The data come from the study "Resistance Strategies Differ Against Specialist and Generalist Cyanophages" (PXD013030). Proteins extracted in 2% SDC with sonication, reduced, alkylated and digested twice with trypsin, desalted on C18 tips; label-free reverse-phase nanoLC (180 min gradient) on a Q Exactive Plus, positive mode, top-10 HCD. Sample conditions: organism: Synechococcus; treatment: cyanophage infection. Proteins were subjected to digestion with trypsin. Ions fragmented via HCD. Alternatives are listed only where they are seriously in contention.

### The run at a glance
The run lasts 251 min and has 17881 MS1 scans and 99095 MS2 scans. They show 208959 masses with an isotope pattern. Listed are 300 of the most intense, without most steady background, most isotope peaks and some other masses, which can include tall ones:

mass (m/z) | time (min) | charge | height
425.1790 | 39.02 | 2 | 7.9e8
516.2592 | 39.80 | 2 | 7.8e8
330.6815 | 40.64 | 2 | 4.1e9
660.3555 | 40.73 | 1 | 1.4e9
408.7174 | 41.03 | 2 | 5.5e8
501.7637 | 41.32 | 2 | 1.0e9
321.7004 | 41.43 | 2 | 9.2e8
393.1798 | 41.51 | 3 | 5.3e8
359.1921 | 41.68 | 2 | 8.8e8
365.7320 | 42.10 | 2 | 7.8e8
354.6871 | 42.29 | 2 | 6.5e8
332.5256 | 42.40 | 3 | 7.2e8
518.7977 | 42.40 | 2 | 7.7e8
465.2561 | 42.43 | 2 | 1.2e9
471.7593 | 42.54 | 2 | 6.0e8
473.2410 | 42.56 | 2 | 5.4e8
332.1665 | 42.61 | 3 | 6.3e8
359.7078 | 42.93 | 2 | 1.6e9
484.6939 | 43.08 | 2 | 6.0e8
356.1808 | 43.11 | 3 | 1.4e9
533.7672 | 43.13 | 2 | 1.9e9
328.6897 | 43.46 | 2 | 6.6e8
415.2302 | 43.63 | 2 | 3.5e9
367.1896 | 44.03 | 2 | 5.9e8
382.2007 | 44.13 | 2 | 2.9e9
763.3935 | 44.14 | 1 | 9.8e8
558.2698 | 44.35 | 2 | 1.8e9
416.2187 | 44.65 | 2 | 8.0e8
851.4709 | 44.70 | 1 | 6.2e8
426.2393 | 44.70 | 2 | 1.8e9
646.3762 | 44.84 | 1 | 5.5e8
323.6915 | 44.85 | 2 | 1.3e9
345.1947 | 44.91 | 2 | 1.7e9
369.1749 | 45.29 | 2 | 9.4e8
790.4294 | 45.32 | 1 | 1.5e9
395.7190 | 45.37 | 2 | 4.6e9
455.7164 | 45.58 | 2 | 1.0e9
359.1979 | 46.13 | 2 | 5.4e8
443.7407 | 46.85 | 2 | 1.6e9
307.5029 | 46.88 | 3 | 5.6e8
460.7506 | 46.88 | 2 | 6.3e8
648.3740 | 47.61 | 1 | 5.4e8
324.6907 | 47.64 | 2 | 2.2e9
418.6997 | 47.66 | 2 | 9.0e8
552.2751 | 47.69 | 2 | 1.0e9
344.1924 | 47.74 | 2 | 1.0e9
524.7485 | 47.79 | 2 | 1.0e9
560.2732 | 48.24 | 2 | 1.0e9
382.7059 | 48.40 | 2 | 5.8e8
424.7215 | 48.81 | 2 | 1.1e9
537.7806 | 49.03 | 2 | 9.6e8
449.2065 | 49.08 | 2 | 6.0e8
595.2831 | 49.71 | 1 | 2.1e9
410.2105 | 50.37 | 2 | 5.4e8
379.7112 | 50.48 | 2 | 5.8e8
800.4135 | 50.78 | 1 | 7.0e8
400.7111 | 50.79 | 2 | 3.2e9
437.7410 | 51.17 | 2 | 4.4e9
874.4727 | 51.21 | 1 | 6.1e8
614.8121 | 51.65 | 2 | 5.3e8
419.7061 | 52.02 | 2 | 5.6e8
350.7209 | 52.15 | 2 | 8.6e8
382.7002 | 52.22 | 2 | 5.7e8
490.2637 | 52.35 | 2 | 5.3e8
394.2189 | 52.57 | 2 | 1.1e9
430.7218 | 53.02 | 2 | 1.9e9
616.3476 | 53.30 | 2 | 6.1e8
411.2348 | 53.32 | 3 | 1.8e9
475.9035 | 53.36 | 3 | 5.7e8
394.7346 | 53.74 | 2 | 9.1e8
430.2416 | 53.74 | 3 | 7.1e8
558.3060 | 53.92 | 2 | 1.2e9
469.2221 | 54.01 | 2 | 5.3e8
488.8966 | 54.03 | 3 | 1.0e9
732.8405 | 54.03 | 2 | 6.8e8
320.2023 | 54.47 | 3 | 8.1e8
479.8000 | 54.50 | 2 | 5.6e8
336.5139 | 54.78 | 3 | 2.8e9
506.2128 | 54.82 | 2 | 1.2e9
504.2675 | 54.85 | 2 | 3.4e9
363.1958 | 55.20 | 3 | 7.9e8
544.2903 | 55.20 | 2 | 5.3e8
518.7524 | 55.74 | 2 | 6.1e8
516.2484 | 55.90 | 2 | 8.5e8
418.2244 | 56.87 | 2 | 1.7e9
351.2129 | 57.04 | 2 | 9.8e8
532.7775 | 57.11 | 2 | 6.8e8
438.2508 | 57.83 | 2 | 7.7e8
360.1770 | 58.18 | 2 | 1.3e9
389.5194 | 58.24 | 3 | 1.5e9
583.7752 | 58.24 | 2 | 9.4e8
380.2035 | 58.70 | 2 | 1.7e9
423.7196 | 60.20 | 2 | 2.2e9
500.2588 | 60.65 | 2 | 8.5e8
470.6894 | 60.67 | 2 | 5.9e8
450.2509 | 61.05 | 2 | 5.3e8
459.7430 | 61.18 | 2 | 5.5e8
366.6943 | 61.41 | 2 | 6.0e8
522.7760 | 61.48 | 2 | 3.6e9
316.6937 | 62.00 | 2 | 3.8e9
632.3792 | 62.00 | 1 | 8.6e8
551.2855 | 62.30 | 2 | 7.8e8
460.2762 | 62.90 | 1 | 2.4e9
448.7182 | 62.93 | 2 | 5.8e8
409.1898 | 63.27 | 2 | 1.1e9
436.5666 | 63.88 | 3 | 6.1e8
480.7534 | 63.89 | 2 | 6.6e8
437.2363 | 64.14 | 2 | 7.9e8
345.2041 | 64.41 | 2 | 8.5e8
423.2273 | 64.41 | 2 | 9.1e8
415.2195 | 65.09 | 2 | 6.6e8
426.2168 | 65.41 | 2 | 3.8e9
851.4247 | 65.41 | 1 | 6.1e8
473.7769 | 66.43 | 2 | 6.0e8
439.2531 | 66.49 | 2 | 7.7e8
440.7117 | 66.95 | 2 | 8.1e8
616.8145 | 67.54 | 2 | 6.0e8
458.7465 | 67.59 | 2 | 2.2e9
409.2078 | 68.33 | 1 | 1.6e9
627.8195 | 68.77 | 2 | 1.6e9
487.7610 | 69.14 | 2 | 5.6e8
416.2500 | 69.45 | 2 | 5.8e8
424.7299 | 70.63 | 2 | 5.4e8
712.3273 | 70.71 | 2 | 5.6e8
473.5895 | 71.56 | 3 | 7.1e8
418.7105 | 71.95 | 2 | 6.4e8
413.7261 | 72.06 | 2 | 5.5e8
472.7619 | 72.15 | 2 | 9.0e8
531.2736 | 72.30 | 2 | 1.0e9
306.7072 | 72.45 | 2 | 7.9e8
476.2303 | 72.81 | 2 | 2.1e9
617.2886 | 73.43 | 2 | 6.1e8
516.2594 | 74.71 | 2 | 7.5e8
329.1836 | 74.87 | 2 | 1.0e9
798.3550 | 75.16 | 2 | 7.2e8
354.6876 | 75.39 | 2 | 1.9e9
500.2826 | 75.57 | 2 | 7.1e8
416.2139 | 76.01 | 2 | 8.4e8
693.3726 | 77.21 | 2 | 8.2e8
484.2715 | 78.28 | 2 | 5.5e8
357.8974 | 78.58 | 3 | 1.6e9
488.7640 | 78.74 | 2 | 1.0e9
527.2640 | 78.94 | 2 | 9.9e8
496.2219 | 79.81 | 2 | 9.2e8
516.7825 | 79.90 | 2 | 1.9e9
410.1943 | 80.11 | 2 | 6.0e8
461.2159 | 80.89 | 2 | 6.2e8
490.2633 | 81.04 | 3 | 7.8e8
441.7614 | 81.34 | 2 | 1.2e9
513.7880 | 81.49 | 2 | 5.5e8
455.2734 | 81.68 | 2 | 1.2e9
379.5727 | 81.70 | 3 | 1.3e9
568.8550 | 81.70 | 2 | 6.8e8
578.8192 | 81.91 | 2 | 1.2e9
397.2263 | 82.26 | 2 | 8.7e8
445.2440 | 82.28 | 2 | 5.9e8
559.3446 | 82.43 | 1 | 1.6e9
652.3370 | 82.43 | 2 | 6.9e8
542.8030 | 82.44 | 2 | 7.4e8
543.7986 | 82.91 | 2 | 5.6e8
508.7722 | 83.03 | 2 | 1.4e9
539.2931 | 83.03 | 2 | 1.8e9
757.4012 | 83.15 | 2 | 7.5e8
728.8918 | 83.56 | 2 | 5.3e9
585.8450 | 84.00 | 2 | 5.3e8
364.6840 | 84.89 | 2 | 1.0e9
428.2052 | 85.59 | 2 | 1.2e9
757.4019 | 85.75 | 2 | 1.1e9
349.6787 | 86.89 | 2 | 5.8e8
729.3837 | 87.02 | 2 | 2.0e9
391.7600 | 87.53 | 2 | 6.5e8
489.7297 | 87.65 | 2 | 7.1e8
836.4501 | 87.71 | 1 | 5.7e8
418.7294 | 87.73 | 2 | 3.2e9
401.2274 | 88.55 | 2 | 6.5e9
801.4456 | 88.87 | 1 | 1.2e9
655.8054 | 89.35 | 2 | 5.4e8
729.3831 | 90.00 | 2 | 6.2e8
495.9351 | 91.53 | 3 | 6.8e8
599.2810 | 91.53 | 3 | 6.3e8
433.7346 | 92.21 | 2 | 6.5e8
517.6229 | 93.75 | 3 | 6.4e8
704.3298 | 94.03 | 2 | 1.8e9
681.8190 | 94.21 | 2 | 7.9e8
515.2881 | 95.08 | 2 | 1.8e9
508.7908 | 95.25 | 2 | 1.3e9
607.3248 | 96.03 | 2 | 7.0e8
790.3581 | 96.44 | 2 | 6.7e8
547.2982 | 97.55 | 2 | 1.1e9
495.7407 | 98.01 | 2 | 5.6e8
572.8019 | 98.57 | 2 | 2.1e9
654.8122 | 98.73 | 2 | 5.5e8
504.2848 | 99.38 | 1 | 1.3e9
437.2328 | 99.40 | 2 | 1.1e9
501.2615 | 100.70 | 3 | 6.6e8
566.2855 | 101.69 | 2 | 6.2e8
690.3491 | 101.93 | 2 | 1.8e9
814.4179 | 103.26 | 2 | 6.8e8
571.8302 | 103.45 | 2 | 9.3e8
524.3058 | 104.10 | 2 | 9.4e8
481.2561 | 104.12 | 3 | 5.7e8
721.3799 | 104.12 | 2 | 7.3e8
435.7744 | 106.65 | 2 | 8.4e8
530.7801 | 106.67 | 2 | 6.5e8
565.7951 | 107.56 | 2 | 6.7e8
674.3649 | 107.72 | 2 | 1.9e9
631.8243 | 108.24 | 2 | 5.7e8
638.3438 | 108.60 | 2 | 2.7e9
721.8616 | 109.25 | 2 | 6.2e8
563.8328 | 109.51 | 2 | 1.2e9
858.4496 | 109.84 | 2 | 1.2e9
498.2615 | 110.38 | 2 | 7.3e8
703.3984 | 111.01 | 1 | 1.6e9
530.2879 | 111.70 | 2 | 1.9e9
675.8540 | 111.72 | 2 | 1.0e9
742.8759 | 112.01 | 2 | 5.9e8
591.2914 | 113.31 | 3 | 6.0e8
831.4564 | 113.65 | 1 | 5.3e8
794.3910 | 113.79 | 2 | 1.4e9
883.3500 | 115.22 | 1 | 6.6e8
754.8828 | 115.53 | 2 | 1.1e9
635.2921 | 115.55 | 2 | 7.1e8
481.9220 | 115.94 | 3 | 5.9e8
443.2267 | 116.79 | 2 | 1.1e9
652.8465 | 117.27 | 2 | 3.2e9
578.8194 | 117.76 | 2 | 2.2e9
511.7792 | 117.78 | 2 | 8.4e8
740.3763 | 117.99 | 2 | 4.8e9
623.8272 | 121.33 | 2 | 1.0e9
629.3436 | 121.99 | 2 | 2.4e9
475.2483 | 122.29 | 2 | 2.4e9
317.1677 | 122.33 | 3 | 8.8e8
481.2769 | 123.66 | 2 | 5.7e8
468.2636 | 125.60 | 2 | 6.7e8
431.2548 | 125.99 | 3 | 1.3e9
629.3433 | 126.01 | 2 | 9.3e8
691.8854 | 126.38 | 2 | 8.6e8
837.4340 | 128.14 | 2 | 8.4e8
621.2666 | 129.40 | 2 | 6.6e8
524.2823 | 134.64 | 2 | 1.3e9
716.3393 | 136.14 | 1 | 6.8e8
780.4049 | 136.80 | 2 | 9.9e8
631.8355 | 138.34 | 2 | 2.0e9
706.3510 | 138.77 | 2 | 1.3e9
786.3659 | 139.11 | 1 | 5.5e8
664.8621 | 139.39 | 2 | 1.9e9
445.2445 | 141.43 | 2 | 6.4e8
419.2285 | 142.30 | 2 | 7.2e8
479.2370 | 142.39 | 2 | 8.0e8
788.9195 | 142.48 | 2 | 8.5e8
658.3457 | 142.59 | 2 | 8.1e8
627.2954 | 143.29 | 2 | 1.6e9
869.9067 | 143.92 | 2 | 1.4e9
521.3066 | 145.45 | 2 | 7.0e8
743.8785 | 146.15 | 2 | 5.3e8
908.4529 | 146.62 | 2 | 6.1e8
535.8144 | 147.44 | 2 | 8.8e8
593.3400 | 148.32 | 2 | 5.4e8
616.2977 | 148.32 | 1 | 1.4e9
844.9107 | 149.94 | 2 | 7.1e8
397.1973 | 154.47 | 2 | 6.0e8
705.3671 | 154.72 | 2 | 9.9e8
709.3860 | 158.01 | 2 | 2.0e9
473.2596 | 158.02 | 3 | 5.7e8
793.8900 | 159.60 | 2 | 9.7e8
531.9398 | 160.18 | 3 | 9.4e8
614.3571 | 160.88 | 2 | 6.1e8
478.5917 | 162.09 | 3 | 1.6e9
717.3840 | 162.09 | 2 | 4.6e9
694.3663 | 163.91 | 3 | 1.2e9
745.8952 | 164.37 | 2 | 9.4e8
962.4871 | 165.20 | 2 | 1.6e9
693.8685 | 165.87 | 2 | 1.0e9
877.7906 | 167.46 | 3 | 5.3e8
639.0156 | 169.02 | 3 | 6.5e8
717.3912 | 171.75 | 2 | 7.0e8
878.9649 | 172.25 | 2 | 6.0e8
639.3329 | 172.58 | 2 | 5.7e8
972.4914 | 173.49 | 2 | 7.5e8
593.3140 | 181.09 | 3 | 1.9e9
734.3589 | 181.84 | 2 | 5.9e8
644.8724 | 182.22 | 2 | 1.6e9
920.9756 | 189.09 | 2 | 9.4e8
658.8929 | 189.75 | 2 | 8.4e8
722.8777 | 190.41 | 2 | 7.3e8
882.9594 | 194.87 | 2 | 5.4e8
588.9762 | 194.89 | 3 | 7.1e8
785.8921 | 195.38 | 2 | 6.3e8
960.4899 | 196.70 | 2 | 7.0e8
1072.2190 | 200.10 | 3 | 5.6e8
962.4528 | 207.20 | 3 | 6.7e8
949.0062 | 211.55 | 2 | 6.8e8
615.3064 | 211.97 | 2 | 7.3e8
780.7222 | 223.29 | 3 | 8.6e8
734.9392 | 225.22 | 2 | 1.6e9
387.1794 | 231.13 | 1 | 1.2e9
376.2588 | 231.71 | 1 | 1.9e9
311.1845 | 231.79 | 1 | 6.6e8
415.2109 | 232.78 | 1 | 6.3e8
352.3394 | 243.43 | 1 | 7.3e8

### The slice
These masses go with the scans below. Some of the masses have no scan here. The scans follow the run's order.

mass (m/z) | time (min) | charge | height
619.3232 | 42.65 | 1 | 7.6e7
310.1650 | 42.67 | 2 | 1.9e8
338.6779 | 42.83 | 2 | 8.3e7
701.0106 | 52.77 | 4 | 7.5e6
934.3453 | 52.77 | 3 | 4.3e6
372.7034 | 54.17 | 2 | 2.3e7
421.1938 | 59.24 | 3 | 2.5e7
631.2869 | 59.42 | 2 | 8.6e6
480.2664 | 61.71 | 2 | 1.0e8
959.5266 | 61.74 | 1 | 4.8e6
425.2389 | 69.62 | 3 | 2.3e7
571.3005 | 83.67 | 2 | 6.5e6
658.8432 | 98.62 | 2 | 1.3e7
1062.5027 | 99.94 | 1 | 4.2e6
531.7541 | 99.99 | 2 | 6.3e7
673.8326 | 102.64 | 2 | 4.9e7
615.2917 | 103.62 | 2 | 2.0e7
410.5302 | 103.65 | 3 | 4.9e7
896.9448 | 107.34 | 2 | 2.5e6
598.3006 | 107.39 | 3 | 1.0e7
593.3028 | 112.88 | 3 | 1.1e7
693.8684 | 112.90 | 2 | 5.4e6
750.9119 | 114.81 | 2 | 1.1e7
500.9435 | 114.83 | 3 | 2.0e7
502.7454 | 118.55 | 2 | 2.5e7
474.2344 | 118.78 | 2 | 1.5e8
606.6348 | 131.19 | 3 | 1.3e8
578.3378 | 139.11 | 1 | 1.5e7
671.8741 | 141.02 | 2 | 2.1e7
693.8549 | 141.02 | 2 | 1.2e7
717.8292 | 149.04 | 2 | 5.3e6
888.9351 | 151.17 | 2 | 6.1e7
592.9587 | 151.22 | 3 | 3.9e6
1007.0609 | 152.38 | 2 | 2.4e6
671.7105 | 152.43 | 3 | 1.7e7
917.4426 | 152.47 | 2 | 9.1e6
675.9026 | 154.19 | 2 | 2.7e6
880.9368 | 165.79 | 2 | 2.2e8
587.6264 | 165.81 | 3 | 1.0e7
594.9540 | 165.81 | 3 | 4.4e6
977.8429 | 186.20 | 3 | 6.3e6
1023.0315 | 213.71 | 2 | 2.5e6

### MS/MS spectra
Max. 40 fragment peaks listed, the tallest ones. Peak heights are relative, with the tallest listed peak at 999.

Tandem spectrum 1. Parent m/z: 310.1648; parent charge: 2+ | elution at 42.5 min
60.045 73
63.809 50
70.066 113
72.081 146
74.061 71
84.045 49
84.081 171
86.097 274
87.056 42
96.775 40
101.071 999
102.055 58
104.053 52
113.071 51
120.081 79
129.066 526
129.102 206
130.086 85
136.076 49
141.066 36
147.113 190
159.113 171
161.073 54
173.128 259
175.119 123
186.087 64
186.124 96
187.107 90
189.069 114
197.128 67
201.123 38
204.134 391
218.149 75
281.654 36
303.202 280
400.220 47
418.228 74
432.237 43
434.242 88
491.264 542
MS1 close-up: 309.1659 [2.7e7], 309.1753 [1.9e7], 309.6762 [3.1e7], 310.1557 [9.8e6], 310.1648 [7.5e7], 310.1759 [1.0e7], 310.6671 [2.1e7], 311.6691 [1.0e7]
Peaks accounted for: 147.113 = y1, 204.134 = y2, 303.202 = y3, 434.242 = y4, 491.264 = y5, 281.654 = y6(2+), 129.066 = b2, 186.087 = b3, 129.102 = y1-18, 130.086 = y1-17, 186.124 = y2-18, 187.107 = y2-17, 101.071 = a2, 161.073 = GM-28 internal, 189.069 = GM internal, 72.081 = Imm-V, 84.081 = Imm-K-17, 104.053 = Imm-M
Top hit: GAGMVGK (prob. 99%)

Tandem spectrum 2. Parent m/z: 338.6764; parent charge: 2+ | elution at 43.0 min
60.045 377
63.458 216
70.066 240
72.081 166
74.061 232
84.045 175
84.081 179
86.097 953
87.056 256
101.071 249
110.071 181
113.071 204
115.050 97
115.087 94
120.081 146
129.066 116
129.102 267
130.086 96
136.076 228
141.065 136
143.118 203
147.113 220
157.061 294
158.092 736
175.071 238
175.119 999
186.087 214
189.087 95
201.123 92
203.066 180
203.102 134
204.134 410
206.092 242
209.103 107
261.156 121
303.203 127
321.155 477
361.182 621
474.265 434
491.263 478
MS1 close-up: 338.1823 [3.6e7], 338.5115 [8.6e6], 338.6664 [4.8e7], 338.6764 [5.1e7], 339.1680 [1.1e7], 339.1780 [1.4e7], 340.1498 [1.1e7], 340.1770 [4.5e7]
Compared with scan 1, the neutral mass is about 57.02 Da heavier. Recurring here: scan 1's y1, y2, y3 and y5. Shifted by that mass: that scan's b2 to 186.087.
Peaks accounted for: 147.113 = y1, 204.134 = y2, 303.203 = y3, 491.263 = y5, 115.050 = b1, 186.087 = b2, 129.102 = y1-18, 130.086 = y1-17, 87.056 = a1, 158.092 = a2, 72.081 = Imm-V, 84.081 = Imm-K-17
Top hit: [+57.0215]-GAGMVGK (prob. 65%)

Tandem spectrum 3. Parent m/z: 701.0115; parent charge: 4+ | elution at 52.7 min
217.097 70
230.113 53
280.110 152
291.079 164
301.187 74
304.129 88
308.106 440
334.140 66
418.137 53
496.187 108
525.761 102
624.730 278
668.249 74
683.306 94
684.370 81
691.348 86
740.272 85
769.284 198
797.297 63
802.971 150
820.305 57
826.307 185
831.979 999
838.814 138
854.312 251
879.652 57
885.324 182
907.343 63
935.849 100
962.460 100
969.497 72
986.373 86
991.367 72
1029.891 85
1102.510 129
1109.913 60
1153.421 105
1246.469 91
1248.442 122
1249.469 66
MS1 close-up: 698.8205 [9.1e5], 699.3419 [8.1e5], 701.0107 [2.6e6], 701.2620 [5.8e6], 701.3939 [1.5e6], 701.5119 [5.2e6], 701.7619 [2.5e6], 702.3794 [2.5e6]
Peaks accounted for: 668.249 = y6, 797.297 = y7, 854.312 = y8, 991.367 = y9, 1248.442 = y11, 624.730 = y11(2+), 838.814 = y15(2+), 907.343 = y16(2+), 935.849 = y17(2+), 986.373 = y18(2+), 1029.891 = y19(2+), 1109.913 = y20(2+), 740.272 = y20(3+), 1153.421 = y21(2+), 769.284 = y21(3+), 802.971 = y22(3+), 831.979 = y23(3+), 885.324 = y24(3+), 308.106 = b2, 496.187 = b4, 280.110 = a2
Top hit: FC[+57.0215]STSC[+57.0215]STGHANNEPC[+57.0215]HGEGSC[+57.0215]GC[+57.0215]K (prob. 99%)

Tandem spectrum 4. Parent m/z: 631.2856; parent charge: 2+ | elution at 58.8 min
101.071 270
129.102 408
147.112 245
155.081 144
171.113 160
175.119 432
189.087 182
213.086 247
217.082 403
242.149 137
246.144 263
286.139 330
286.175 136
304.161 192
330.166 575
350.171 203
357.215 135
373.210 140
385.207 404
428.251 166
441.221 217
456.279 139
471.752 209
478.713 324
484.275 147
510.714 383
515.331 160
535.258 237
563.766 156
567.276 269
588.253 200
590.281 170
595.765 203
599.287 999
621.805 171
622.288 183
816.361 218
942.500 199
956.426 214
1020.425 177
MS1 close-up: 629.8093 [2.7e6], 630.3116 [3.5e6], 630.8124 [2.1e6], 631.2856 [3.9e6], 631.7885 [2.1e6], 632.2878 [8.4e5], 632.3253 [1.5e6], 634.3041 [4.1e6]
Peaks accounted for: 175.119 = y1, 304.161 = y2, 441.221 = y3, 588.253 = y4, 816.361 = y6, 1020.425 = y8, 510.714 = y8(2+), 595.765 = y10(2+), 242.149 = b3, 956.426 = y8-64, 478.713 = y8-64(2+), 563.766 = y10-64(2+), 101.071 = a2, 599.287 = parent-64(2+)
Top hit: AGLGM[+15.9949]EVM[+15.9949]HER (prob. 99%)

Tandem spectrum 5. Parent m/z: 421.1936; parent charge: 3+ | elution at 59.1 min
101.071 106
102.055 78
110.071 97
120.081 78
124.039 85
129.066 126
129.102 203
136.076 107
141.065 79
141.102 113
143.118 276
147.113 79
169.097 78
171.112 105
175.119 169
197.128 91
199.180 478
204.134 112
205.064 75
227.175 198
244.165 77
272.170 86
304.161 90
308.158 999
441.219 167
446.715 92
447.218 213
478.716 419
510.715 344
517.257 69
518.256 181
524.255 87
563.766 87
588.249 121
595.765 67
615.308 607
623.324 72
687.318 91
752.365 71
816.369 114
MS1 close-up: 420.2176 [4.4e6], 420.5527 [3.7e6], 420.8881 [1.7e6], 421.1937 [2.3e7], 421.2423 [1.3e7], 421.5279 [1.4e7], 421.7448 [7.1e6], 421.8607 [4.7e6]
The same neutral mass as scan 4, in a different charge state and at about the same time. Shared peaks include scan 4's y1, y2, y3, y4, y6, y8(2+) and y10(2+).
Peaks accounted for: 175.119 = y1, 304.161 = y2, 441.219 = y3, 588.249 = y4, 687.318 = y5, 816.369 = y6, 510.715 = y8(2+), 595.765 = y10(2+), 129.066 = b2, 524.255 = y4-64, 623.324 = y5-64, 752.365 = y6-64, 478.716 = y8-64(2+), 563.766 = y10-64(2+), 101.071 = a2, 102.055 = Imm-E, 110.071 = Imm-H
Top hit: AGLGM[+15.9949]EVM[+15.9949]HER (prob. 99%)

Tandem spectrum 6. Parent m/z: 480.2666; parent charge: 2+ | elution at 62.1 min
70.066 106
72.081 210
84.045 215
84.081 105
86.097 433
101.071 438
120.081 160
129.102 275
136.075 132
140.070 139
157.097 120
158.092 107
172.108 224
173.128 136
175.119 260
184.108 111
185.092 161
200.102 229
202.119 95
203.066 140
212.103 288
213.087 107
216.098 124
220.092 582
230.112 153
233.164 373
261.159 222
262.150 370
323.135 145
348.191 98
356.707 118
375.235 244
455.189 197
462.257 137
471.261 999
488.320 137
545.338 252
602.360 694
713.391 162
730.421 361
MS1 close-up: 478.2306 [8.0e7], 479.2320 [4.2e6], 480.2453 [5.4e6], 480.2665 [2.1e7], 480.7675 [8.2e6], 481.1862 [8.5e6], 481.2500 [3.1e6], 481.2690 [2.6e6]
Peaks accounted for: 175.119 = y1, 262.150 = y2, 375.235 = y3, 488.320 = y4, 545.338 = y5, 602.360 = y6, 730.421 = y7, 230.112 = b2, 158.092 = y1-17, 713.391 = y7-17, 356.707 = y7-18(2+), 212.103 = b2-18, 213.087 = b2-17, 455.189 = b5-17, 101.071 = a1, 202.119 = a2, 471.261 = parent-18(2+), 84.045 = Imm-Q-17, 86.097 = Imm-L/I
Top hit: QTQGGLISR (prob. 99%)

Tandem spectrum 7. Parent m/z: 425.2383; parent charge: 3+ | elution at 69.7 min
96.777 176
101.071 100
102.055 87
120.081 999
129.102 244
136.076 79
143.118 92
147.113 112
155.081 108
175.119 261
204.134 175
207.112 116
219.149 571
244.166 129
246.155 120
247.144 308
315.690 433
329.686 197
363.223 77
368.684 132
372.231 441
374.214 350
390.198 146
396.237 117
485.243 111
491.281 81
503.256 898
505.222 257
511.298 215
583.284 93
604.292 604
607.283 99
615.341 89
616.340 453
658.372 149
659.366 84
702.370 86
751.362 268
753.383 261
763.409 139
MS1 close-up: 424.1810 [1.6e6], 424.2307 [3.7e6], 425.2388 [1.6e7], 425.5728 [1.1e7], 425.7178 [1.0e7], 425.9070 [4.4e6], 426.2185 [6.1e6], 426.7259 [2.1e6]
Peaks accounted for: 175.119 = y1, 246.155 = y2, 374.214 = y3, 503.256 = y4, 616.340 = y5, 763.409 = y6, 511.298 = b4, 658.372 = b5, 329.686 = b5(2+), 485.243 = y4-18, 101.071 = Imm-Q, 102.055 = Imm-E, 120.081 = Imm-F
Top hit: RKPEFLEQAR (prob. 99%)

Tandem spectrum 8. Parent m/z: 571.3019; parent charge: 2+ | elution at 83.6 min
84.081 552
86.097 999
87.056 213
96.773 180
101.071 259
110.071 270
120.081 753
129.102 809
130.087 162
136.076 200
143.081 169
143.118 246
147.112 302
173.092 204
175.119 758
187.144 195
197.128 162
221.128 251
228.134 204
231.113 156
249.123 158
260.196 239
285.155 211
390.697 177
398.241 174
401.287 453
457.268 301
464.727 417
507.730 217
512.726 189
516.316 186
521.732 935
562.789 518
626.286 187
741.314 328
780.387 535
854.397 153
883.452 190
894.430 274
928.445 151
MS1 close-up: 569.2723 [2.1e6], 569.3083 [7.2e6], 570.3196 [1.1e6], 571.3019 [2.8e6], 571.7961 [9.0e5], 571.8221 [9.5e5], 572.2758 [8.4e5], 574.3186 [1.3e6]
Peaks accounted for: 175.119 = y1, 401.287 = y3, 516.316 = y4, 626.286 = b5, 741.314 = b6, 854.397 = b7, 562.789 = parent-17(2+), 86.097 = Imm-L/I, 101.071 = Imm-Q
Top hit: REQPDDLLR (prob. 99%)

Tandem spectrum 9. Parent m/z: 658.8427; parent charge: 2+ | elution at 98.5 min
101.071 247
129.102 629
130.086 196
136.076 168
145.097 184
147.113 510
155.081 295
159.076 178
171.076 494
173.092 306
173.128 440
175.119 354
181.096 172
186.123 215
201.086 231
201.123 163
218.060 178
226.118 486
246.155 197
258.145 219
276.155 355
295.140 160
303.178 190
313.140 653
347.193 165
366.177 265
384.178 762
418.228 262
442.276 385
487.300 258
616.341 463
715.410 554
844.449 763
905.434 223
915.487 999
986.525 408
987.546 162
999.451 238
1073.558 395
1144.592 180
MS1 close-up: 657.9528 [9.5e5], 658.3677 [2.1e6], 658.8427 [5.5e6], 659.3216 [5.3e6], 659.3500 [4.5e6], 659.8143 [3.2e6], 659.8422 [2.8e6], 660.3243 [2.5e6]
Peaks accounted for: 175.119 = y1, 303.178 = y2, 487.300 = y4, 616.341 = y5, 715.410 = y6, 844.449 = y7, 915.487 = y8, 986.525 = y9, 1073.558 = y10, 1144.592 = y11, 173.092 = b2, 155.081 = b2-18, 226.118 = b3-18, 145.097 = a2, 159.076 = AS internal, 201.086 = AE internal, 101.071 = Imm-Q
Top hit: ATASAAEVEAIQR (prob. 99%)

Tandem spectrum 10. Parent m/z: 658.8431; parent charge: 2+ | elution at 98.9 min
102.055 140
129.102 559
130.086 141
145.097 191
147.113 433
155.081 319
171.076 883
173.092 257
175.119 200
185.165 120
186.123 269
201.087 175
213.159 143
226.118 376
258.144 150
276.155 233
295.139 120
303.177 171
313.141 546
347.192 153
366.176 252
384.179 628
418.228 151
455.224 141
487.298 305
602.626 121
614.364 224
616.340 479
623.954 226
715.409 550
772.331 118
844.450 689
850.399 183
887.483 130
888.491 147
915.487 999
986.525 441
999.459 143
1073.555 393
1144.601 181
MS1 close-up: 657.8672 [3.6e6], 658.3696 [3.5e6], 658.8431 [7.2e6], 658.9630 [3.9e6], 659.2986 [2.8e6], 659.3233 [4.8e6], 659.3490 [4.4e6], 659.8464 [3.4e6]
Same precursor as scan 9 and at about the same time. The peaks in common include that scan's y4, y5, y6, y7, y8, y9, y10 and y11.
Peaks accounted for: 175.119 = y1, 303.177 = y2, 487.298 = y4, 616.340 = y5, 715.409 = y6, 844.450 = y7, 915.487 = y8, 986.525 = y9, 1073.555 = y10, 1144.601 = y11, 173.092 = b2, 155.081 = b2-18, 226.118 = b3-18, 455.224 = b6-18, 145.097 = a2, 201.087 = AE internal, 102.055 = Imm-E
Top hit: ATASAAEVEAIQR (prob. 99%)

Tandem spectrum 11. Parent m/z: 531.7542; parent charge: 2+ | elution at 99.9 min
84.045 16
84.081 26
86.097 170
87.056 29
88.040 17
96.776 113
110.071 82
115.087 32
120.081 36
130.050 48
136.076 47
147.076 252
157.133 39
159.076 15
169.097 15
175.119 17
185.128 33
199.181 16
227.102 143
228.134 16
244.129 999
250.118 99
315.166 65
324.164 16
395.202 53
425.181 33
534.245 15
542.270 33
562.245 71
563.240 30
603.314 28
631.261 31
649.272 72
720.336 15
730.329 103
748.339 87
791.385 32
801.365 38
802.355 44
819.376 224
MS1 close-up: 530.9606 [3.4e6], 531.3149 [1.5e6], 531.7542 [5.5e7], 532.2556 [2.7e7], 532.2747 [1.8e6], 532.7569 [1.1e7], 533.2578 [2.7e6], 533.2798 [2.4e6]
Peaks accounted for: 147.076 = y1, 244.129 = y2, 315.166 = y3, 425.181 = b3, 562.245 = b4, 649.272 = b5, 748.339 = b6, 819.376 = b7, 130.050 = y1-17, 227.102 = y2-17, 631.261 = b5-18, 730.329 = b6-18, 801.365 = b7-18, 802.355 = b7-17, 87.056 = a1, 250.118 = a2, 534.245 = a4, 791.385 = a7, 169.097 = AP internal, 324.164 = HSV internal, 395.202 = HSVA internal, 84.045 = Imm-Q-17, 110.071 = Imm-H, 120.081 = Imm-F, 136.076 = Imm-Y
Top hit: NYFHSVAPQ (prob. 99%)

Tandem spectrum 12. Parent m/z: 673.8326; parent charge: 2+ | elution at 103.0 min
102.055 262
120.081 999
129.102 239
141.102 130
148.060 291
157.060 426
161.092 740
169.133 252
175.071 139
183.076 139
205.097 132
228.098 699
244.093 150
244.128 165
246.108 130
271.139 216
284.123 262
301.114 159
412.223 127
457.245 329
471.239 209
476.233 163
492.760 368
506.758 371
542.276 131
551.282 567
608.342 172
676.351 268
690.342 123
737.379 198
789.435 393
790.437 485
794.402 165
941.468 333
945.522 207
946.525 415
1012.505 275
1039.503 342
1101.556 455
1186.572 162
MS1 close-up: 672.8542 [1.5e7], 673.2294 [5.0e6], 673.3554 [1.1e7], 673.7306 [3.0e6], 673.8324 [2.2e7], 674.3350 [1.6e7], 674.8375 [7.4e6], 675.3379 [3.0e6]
Peaks accounted for: 161.092 = y2, 690.342 = y7, 1101.556 = y11, 551.282 = y11(2+), 175.071 = b2, 246.108 = b3, 1039.503 = b11, 1186.572 = b12, 542.276 = y11-18(2+), 157.060 = b2-18, 228.098 = b3-18, 205.097 = GF internal, 244.128 = DK internal, 284.123 = PAD internal, 608.342 = PADKPV internal, 102.055 = Imm-E, 120.081 = Imm-F
Top hit: SSAPADKPVEGFAA (prob. 90%)

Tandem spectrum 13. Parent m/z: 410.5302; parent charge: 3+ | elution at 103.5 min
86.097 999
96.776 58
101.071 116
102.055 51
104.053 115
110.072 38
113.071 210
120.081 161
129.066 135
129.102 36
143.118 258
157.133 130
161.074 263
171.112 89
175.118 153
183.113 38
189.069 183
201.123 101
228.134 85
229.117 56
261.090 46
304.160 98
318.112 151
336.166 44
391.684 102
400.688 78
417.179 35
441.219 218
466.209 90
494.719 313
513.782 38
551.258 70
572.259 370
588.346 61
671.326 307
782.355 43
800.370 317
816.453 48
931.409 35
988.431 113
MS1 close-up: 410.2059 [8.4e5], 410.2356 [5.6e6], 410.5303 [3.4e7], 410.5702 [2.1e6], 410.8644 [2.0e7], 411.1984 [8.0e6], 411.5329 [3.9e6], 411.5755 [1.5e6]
Compared with scan 4, this peptide measures about 31.99 Da lighter. Recurring here: that scan's y1, y2 and y3. Moved by the same mass, divided by the ion's charge: that scan's y8 to 988.431, y8(2+) to 494.719.
Peaks accounted for: 175.118 = y1, 304.160 = y2, 441.219 = y3, 572.259 = y4, 671.326 = y5, 336.166 = y5(2+), 800.370 = y6, 400.688 = y6(2+), 931.409 = y7, 466.209 = y7(2+), 988.431 = y8, 494.719 = y8(2+), 551.258 = y9(2+), 129.066 = b2, 782.355 = y6-18, 391.684 = y6-18(2+), 101.071 = a2, 143.118 = GL-28 internal, 161.074 = GM-28 internal, 171.112 = GL internal, 189.069 = GM internal, 201.123 = EV-28 internal, 228.134 = GLG internal, 229.117 = EV internal, 261.090 = ME internal, 318.112 = GME internal, 417.179 = GMEV internal, 86.097 = Imm-L/I, 102.055 = Imm-E, 104.053 = Imm-M, 110.072 = Imm-H
Top hit: AGLGMEVMHER (prob. 99%)

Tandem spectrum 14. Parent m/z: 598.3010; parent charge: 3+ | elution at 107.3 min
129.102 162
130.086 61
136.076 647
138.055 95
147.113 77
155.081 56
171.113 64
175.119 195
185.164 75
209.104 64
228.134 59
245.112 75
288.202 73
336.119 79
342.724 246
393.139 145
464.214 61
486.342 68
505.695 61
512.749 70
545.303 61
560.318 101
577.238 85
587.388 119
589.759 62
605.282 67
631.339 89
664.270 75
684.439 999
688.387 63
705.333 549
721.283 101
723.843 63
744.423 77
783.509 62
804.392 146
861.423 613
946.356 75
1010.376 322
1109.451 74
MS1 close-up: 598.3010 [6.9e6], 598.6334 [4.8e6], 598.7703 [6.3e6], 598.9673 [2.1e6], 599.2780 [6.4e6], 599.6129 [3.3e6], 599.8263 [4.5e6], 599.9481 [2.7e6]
Peaks accounted for: 175.119 = y1, 486.342 = y4, 587.388 = y5, 684.439 = y6, 342.724 = y6(2+), 783.509 = y7, 577.238 = b5, 664.270 = b6, 1010.376 = b10, 505.695 = b10(2+), 1109.451 = b11
Top hit: M[+15.9949]RDSASGSSDVPTVLVR (prob. 99%)

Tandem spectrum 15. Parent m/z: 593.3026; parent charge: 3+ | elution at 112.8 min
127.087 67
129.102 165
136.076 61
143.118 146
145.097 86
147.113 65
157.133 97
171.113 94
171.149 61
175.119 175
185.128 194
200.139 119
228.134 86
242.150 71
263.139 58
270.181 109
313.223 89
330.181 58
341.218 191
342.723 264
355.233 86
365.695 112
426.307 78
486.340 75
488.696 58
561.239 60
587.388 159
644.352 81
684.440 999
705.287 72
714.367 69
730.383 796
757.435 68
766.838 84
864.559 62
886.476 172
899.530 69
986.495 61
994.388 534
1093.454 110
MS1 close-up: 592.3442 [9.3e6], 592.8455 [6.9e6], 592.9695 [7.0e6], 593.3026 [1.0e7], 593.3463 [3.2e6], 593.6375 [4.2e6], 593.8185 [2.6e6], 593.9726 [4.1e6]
Peaks accounted for: 175.119 = y1, 486.340 = y4, 587.388 = y5, 684.440 = y6, 342.723 = y6(2+), 644.352 = y13(2+), 561.239 = b5, 994.388 = b10, 1093.454 = b11, 488.696 = b10-18(2+)
Top hit: MRDSASGSSDVPTVLVR isolated at M+1 (prob. 99%)

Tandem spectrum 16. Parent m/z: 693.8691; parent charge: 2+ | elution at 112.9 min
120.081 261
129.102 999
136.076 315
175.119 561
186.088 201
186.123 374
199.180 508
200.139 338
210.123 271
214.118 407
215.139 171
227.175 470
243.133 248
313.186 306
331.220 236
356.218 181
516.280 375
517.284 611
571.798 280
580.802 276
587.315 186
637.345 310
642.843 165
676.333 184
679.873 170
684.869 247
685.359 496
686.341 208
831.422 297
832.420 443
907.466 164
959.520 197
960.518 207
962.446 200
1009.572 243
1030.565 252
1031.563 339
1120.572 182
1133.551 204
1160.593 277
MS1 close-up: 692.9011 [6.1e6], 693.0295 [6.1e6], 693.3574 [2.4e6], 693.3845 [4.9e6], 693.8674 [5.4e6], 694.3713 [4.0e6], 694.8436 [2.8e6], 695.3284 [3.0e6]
Peaks accounted for: 175.119 = y1, 331.220 = y2, 517.284 = y4, 832.420 = y7, 587.315 = y10(2+), 214.118 = b2, 313.186 = b3, 186.123 = a2, 684.869 = parent-18(2+), 685.359 = parent-17(2+), 356.218 = LEL internal
Top hit: NVVLELSDGERR (prob. 99%)

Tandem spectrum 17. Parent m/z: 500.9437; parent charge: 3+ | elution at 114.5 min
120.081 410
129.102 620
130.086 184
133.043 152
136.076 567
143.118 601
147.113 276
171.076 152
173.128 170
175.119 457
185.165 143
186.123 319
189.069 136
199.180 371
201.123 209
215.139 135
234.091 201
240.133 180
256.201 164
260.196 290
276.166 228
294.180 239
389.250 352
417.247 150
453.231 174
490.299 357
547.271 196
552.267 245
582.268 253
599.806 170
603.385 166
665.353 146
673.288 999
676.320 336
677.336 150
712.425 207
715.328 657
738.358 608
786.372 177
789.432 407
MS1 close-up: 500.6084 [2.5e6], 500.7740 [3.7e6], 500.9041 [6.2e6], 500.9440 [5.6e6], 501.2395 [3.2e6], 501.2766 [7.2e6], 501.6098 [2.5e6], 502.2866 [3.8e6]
Peaks accounted for: 147.113 = y1, 260.196 = y2, 547.271 = y5, 676.320 = y6, 712.425 = b6, 129.102 = y1-18, 130.086 = y1-17, 199.180 = a2
Top hit: ILEKEVIEGDDLK (prob. 90%)
Likely also present: TREGNDLYEEFK, 3+, precursor 500.90. Ions: 294.180 = y2, 552.267 = y4, 673.288 = b6, 715.328 = y5, 786.372 = b7

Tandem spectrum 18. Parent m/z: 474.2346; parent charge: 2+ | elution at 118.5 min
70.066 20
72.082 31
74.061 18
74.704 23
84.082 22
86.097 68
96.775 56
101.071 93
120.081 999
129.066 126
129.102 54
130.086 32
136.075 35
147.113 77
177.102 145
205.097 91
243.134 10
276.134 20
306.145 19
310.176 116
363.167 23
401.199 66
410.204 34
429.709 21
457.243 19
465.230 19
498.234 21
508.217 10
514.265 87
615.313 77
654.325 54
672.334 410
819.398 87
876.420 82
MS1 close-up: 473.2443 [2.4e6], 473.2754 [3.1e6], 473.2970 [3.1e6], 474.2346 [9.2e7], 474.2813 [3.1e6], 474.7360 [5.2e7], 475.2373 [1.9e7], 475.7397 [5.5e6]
Peaks accounted for: 147.113 = y1, 310.176 = y2, 457.243 = y3, 514.265 = y4, 615.313 = y5, 672.334 = y6, 819.398 = y7, 410.204 = y7(2+), 876.420 = y8, 129.066 = b2, 276.134 = b3, 129.102 = y1-18, 130.086 = y1-17, 654.325 = y6-18, 401.199 = y7-18(2+), 429.709 = y8-18(2+), 101.071 = a2, 465.230 = parent-18(2+), 177.102 = GF-28 internal, 205.097 = GF internal, 306.145 = FGT internal, 363.167 = GFGT internal, 74.061 = Imm-T, 84.082 = Imm-K-17, 120.081 = Imm-F, 136.075 = Imm-Y
Top hit: AGFGTGFYK (prob. 99%)

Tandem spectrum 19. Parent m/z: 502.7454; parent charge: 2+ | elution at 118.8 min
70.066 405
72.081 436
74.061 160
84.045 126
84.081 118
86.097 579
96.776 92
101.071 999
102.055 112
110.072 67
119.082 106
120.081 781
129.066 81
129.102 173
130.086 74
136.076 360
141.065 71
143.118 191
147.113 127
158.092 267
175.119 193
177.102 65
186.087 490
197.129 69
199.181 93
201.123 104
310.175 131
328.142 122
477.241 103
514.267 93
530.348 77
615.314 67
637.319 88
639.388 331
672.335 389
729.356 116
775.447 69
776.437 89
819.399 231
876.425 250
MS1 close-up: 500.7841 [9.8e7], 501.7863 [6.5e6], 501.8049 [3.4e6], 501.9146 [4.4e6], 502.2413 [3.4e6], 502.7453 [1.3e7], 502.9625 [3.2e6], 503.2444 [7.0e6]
Relative to scan 18, this peptide measures about 57.02 Da heavier. The peaks in common include that scan's y1, y2, y4, y5, y6, y7 and y8. Shifted by that mass: scan 18's b2 to 186.087.
Peaks accounted for: 147.113 = y1, 310.175 = y2, 514.267 = y4, 615.314 = y5, 672.335 = y6, 819.399 = y7, 876.425 = y8, 129.066 = b1, 186.087 = b2, 129.102 = y1-18, 130.086 = y1-17, 101.071 = a1, 158.092 = a2, 74.061 = Imm-T, 84.081 = Imm-K-17, 120.081 = Imm-F, 136.076 = Imm-Y
Top hit: [+57.0215]-AGFGTGFYK (prob. 85%)

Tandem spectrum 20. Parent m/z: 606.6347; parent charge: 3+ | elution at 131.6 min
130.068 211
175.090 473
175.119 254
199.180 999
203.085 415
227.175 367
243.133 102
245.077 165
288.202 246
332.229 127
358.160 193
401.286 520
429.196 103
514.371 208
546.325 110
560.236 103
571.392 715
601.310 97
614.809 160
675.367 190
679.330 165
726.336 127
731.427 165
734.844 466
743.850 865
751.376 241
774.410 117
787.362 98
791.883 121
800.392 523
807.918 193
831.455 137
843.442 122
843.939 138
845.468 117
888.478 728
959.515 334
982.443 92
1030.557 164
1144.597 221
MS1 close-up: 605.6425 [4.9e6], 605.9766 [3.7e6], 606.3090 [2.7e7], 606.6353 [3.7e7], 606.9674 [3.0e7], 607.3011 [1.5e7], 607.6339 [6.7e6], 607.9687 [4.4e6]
Peaks accounted for: 175.119 = y1, 288.202 = y2, 401.286 = y3, 514.371 = y4, 571.392 = y5, 731.427 = y6, 845.468 = y7, 227.175 = b2, 787.362 = y14-18(2+), 199.180 = a2, 429.196 = LEEG internal
Top hit: LLEEGMAGD[+57.0215]NC[+57.0215]GLLLR (prob. 10%); alternatively LLEEGM[+57.0215]AGDNC[+57.0215]GLLLR (prob. 10%); alternatively LLE[+57.0215]EGMAGDNC[+57.0215]GLLLR (prob. 5%); alternatively LLEE[+57.0215]GMAGDNC[+57.0215]GLLLR (prob. 5%)
The site of the modification is ambiguous.

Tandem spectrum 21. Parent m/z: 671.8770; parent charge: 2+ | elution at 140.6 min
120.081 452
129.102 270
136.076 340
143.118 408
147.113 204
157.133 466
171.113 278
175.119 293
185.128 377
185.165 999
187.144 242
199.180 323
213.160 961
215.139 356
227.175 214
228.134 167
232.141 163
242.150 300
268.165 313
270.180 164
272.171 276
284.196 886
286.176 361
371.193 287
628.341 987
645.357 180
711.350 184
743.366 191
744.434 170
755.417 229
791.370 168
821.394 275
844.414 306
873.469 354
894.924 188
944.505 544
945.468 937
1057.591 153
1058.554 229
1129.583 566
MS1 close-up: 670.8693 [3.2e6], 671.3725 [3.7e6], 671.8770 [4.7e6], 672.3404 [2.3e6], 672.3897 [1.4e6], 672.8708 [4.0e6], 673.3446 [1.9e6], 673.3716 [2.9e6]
Peaks accounted for: 147.113 = y1, 645.357 = y6, 873.469 = y8, 944.505 = y9, 1057.591 = y10, 185.128 = b2, 286.176 = b3, 129.102 = y1-18, 268.165 = b3-18, 157.133 = a2
Top hit: ALTLAEVNSPSLK (prob. 90%)

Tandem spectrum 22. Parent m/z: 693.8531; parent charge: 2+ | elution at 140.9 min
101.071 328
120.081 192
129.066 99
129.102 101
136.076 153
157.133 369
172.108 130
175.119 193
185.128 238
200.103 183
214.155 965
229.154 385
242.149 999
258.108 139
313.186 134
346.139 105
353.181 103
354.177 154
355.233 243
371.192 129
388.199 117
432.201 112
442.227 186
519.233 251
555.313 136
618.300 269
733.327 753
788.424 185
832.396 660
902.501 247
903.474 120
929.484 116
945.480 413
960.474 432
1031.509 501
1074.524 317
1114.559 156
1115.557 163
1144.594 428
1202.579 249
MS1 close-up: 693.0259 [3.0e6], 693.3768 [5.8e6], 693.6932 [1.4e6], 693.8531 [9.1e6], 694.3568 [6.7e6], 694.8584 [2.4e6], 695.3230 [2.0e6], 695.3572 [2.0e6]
Peaks accounted for: 175.119 = y1, 432.201 = y3, 519.233 = y4, 618.300 = y5, 733.327 = y6, 832.396 = y7, 945.480 = y8, 1074.524 = y9, 1202.579 = y11, 185.128 = b2, 242.149 = b3, 313.186 = b4, 442.227 = b5, 555.313 = b6, 157.133 = a2, 214.155 = a3, 101.071 = GA-28 internal, 129.066 = GA internal, 258.108 = GAE internal, 371.192 = LGAE internal
Top hit: ALGAELVDVSC[+57.0215]PR (prob. 99%)

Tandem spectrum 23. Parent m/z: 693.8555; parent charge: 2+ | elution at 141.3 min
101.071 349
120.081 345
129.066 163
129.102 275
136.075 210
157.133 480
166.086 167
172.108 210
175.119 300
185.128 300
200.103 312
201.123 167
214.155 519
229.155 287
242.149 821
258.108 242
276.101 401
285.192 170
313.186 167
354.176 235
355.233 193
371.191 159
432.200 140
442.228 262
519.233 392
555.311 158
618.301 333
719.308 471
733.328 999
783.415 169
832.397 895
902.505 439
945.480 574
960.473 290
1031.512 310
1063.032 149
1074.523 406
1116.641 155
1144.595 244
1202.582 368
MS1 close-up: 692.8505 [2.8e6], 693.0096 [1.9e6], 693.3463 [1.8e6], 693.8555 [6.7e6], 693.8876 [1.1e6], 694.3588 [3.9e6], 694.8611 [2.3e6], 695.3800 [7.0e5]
The same precursor as scan 22 and at about the same time. Recurring here: scan 22's y3, y4, y5, y6, y7, y8, y9 and y11.
Peaks accounted for: 175.119 = y1, 432.200 = y3, 519.233 = y4, 618.301 = y5, 733.328 = y6, 832.397 = y7, 945.480 = y8, 1074.523 = y9, 1202.582 = y11, 185.128 = b2, 242.149 = b3, 313.186 = b4, 442.228 = b5, 555.311 = b6, 157.133 = a2, 214.155 = a3, 285.192 = a4, 101.071 = GA-28 internal, 129.066 = GA internal, 258.108 = GAE internal, 371.191 = LGAE internal
Top hit: ALGAELVDVSC[+57.0215]PR (prob. 99%)

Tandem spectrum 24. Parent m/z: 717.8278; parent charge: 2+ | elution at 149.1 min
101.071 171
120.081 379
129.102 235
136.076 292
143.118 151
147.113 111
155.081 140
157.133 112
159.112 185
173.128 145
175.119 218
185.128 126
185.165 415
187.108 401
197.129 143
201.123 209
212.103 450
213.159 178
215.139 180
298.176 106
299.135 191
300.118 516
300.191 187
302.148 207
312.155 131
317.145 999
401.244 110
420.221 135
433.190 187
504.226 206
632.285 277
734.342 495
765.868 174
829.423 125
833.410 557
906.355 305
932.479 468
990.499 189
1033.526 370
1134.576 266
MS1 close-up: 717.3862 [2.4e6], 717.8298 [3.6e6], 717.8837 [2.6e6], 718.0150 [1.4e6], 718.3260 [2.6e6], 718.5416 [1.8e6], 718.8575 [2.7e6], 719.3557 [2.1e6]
Peaks accounted for: 317.145 = y3, 213.159 = b2, 299.135 = y3-18, 300.118 = y3-17, 185.165 = a2, 302.148 = PGF internal, 433.190 = PGFM internal, 504.226 = PGFMA internal, 632.285 = PGFMAQ internal, 101.071 = Imm-Q, 120.081 = Imm-F
Top hit: VIPGFMAQGGC[+57.0215]PNS (prob. 60%)

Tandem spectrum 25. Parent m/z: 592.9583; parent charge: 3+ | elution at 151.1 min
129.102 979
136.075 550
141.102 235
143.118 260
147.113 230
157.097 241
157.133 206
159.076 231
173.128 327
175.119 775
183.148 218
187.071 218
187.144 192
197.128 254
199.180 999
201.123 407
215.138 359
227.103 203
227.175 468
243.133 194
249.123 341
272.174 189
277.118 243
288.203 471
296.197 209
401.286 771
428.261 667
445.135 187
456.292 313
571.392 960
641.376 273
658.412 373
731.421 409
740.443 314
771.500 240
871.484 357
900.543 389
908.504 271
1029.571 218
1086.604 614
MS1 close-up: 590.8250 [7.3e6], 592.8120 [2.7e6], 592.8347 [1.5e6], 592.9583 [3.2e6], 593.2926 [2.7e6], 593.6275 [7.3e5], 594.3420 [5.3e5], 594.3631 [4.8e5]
Peaks accounted for: 175.119 = y1, 288.203 = y2, 401.286 = y3, 571.392 = y5, 731.421 = y6, 227.175 = b2, 199.180 = a2
Top hit: LLEEGM[+15.9949]AGDNC[+57.0215]GLLLR (prob. 90%)

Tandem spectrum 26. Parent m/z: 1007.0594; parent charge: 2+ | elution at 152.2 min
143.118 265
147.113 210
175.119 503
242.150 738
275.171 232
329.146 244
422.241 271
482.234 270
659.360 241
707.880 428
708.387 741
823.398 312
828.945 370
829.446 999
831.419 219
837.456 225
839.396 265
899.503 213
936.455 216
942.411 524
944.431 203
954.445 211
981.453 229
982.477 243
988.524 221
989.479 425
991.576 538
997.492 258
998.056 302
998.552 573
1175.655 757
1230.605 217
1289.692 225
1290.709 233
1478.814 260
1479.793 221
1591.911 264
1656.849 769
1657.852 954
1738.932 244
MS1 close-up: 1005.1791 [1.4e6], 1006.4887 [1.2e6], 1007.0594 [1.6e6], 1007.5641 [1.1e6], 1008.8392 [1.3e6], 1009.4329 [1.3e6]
Peaks accounted for: 147.113 = y1, 275.171 = y2, 422.241 = y3, 982.477 = y9, 1478.814 = b15, 1591.911 = b16, 1738.932 = b17, 998.056 = parent-18(2+), 998.552 = parent-17(2+)
Top hit: IPRPAAVVVQSGSSELFQK (prob. 90%)

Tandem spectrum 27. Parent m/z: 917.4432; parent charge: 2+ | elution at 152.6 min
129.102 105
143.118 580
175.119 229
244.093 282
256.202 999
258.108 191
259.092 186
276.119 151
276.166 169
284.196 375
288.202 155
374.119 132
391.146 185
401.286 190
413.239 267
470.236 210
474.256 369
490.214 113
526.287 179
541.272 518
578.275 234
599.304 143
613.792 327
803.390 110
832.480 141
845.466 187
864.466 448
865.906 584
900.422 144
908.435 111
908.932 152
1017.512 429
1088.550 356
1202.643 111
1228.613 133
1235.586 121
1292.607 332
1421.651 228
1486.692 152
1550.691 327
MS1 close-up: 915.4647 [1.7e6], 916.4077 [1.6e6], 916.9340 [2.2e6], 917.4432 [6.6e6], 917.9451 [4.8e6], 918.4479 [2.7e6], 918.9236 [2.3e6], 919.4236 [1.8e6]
Relative to scan 25, the neutral mass is about 57.02 Da heavier. Shared peaks include scan 25's y1, y2 and y3. Shifted by that mass: scan 25's b2 to 284.196.
Peaks accounted for: 175.119 = y1, 288.202 = y2, 401.286 = y3, 845.466 = y7, 1017.512 = y9, 1088.550 = y10, 1235.586 = y11, 1292.607 = y12, 1421.651 = y13, 1550.691 = y14, 284.196 = b2, 413.239 = b3, 599.304 = b5, 1228.613 = y12-64, 1486.692 = y14-64, 143.118 = a1, 256.202 = a2, 908.435 = parent-18(2+), 908.932 = parent-17(2+), 244.093 = AGD internal, 259.092 = EE internal
Top hit: [+57.0215]-LLEEGM[+15.9949]AGDNC[+57.0215]GLLLR (prob. 60%)

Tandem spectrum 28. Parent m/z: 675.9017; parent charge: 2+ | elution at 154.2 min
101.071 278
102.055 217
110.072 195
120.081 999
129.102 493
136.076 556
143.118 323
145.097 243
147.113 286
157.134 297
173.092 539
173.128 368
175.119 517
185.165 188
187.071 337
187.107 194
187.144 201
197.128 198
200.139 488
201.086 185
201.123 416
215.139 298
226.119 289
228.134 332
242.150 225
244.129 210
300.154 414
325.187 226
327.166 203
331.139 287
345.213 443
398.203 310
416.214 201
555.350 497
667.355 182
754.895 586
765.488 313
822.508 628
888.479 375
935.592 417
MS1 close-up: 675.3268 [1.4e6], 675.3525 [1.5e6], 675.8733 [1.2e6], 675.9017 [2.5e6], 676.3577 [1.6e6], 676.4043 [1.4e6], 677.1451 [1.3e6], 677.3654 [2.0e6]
Peaks accounted for: 147.113 = y1, 345.213 = y3, 555.350 = y5, 765.488 = y7, 822.508 = y8, 935.592 = y9, 173.092 = b2, 244.129 = b3, 416.214 = b5, 129.102 = y1-18, 226.119 = b3-18, 327.166 = b4-18, 398.203 = b5-18, 145.097 = a2, 242.150 = AIG internal
Top hit: TAATAIGPIPLPTK (prob. 99%)

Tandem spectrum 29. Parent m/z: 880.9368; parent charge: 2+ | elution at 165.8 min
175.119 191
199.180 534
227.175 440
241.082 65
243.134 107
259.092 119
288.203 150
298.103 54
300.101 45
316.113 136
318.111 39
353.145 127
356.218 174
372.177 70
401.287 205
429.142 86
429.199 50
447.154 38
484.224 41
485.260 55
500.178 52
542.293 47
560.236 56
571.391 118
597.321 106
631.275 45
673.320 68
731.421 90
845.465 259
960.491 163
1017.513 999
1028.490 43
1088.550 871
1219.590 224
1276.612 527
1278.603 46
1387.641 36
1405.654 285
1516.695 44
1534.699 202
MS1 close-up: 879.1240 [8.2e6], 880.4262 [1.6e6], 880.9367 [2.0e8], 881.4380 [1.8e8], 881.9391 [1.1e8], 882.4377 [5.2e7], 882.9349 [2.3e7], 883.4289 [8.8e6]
Against scan 25, the neutral mass is about 15.99 Da lighter. Shared peaks include scan 25's b2, y1, y2, y3, y5 and y6.
Peaks accounted for: 175.119 = y1, 288.203 = y2, 401.287 = y3, 571.391 = y5, 731.421 = y6, 845.465 = y7, 960.491 = y8, 1017.513 = y9, 1088.550 = y10, 1219.590 = y11, 1276.612 = y12, 1405.654 = y13, 1534.699 = y14, 227.175 = b2, 356.218 = b3, 485.260 = b4, 673.320 = b6, 1387.641 = y13-18, 1516.695 = y14-18, 199.180 = a2, 241.082 = EE-18 internal, 243.134 = LE internal, 259.092 = EE internal, 298.103 = EEG-18 internal, 300.101 = EGM-18 internal, 316.113 = EEG internal, 318.111 = EGM internal, 372.177 = LEE internal, 429.199 = LEEG internal, 447.154 = EEGM internal
Top hit: LLEEGMAGDNC[+57.0215]GLLLR (prob. 99%)

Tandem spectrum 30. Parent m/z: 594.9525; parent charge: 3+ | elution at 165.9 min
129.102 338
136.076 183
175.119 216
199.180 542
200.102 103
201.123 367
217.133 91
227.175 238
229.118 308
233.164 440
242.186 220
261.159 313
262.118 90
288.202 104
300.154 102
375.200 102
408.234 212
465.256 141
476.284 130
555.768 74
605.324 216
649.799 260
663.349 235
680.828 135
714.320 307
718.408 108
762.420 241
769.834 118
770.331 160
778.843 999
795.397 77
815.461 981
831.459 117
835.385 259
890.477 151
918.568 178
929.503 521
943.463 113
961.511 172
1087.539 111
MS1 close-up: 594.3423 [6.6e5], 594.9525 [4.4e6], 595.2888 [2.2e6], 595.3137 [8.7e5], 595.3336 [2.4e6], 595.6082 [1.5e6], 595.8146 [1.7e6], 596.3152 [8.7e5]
Peaks accounted for: 175.119 = y1, 288.202 = y2, 555.768 = y10(2+), 649.799 = y12(2+), 714.320 = y13(2+), 778.843 = y14(2+), 835.385 = y15(2+), 227.175 = b2, 769.834 = y14-18(2+), 770.331 = y14-17(2+), 199.180 = a2
Top hit: LLEEGMAGDNC[+57.0215]GLLLR with a sodium ion in place of a proton (+21.982 Da) (unlocalised) (prob. 40%)

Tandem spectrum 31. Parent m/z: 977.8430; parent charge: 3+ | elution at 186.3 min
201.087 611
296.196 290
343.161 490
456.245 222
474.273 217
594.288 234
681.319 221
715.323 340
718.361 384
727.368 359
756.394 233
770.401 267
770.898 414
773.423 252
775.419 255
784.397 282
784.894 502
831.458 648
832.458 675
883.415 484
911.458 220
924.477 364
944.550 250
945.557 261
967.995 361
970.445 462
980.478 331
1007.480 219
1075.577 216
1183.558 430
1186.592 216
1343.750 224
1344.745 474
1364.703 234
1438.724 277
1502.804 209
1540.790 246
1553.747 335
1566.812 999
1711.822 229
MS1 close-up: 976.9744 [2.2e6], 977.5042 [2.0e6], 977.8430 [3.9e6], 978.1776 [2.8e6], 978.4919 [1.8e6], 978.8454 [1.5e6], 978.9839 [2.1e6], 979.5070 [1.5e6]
Peaks accounted for: 715.323 = y7, 883.415 = y9, 970.445 = y10, 1364.703 = y14, 343.161 = b3, 456.245 = b4, 727.368 = b14(2+), 1566.812 = b15, 201.087 = y2-18, 718.361 = b14-18(2+), 296.196 = PVV internal, 594.288 = PAPDNV internal
Top hit: ENVIPLRSEAAADSLPVVVSPAPDNVAEA isolated at M+1 (prob. 90%)

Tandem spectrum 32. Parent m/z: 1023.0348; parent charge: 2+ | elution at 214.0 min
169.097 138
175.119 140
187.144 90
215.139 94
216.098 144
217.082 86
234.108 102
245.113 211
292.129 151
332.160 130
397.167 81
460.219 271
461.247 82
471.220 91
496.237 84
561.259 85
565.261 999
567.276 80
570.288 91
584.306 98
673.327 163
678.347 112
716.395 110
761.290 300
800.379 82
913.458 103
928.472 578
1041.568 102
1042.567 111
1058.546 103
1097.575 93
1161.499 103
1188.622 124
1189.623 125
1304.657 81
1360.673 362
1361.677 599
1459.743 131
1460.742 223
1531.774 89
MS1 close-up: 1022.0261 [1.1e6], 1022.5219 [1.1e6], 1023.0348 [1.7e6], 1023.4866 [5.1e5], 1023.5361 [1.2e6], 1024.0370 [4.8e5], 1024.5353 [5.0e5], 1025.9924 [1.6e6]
Peaks accounted for: 234.108 = y2, 397.167 = y3, 565.261 = y5, 678.347 = y6, 800.379 = b8, 913.458 = b9, 1097.575 = b11, 216.098 = y2-18, 217.082 = y2-17, 332.160 = PAY internal, 460.219 = PAYQ internal
Top hit: DATTNPSLILAAAQIPAYQS (prob. 90%)

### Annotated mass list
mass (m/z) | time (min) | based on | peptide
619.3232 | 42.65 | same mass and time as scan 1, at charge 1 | GAGMVGK
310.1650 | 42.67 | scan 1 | GAGMVGK
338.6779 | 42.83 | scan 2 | [+57.0215]-GAGMVGK (uncertain)
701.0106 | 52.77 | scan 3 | FC[+57.0215]STSC[+57.0215]STGHANNEPC[+57.0215]HGEGSC[+57.0215]GC[+57.0215]K
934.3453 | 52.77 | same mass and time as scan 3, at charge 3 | FC[+57.0215]STSC[+57.0215]STGHANNEPC[+57.0215]HGEGSC[+57.0215]GC[+57.0215]K
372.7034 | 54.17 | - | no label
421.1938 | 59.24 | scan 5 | AGLGM[+15.9949]EVM[+15.9949]HER
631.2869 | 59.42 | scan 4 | AGLGM[+15.9949]EVM[+15.9949]HER
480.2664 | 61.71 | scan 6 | QTQGGLISR
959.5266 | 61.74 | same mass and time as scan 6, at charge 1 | QTQGGLISR
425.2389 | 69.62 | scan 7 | RKPEFLEQAR
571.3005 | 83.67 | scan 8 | REQPDDLLR
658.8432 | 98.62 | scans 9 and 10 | ATASAAEVEAIQR
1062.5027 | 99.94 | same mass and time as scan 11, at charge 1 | NYFHSVAPQ
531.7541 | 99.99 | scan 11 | NYFHSVAPQ
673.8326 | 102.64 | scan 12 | SSAPADKPVEGFAA
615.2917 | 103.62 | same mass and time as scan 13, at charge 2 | AGLGMEVMHER
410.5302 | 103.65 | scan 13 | AGLGMEVMHER
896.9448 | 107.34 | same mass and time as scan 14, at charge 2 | M[+15.9949]RDSASGSSDVPTVLVR
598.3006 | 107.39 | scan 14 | M[+15.9949]RDSASGSSDVPTVLVR
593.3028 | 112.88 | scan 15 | MRDSASGSSDVPTVLVR isolated at M+1
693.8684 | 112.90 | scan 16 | NVVLELSDGERR
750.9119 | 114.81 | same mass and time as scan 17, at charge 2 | ILEKEVIEGDDLK
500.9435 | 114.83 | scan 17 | ILEKEVIEGDDLK
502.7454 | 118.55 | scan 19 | [+57.0215]-AGFGTGFYK
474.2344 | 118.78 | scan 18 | AGFGTGFYK
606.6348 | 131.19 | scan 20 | LLEEGMAGD[+57.0215]NC[+57.0215]GLLLR (only a guess)
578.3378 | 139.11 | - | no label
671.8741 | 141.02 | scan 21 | ALTLAEVNSPSLK
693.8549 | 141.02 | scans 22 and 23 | ALGAELVDVSC[+57.0215]PR
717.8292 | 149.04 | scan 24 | VIPGFMAQGGC[+57.0215]PNS (uncertain)
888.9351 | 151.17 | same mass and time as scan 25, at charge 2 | LLEEGM[+15.9949]AGDNC[+57.0215]GLLLR
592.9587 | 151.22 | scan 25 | LLEEGM[+15.9949]AGDNC[+57.0215]GLLLR
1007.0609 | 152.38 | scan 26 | IPRPAAVVVQSGSSELFQK
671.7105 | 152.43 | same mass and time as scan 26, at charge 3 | IPRPAAVVVQSGSSELFQK
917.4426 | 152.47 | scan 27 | [+57.0215]-LLEEGM[+15.9949]AGDNC[+57.0215]GLLLR (uncertain)
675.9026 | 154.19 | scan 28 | TAATAIGPIPLPTK
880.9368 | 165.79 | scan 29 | LLEEGMAGDNC[+57.0215]GLLLR
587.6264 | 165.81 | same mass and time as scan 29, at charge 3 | LLEEGMAGDNC[+57.0215]GLLLR
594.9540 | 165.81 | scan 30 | LLEEGMAGDNC[+57.0215]GLLLR plus a sodium ion in place of a proton (+21.982 Da), site not determined (only a guess)
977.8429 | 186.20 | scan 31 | ENVIPLRSEAAADSLPVVVSPAPDNVAEA isolated at M+1
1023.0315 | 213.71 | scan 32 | DATTNPSLILAAAQIPAYQS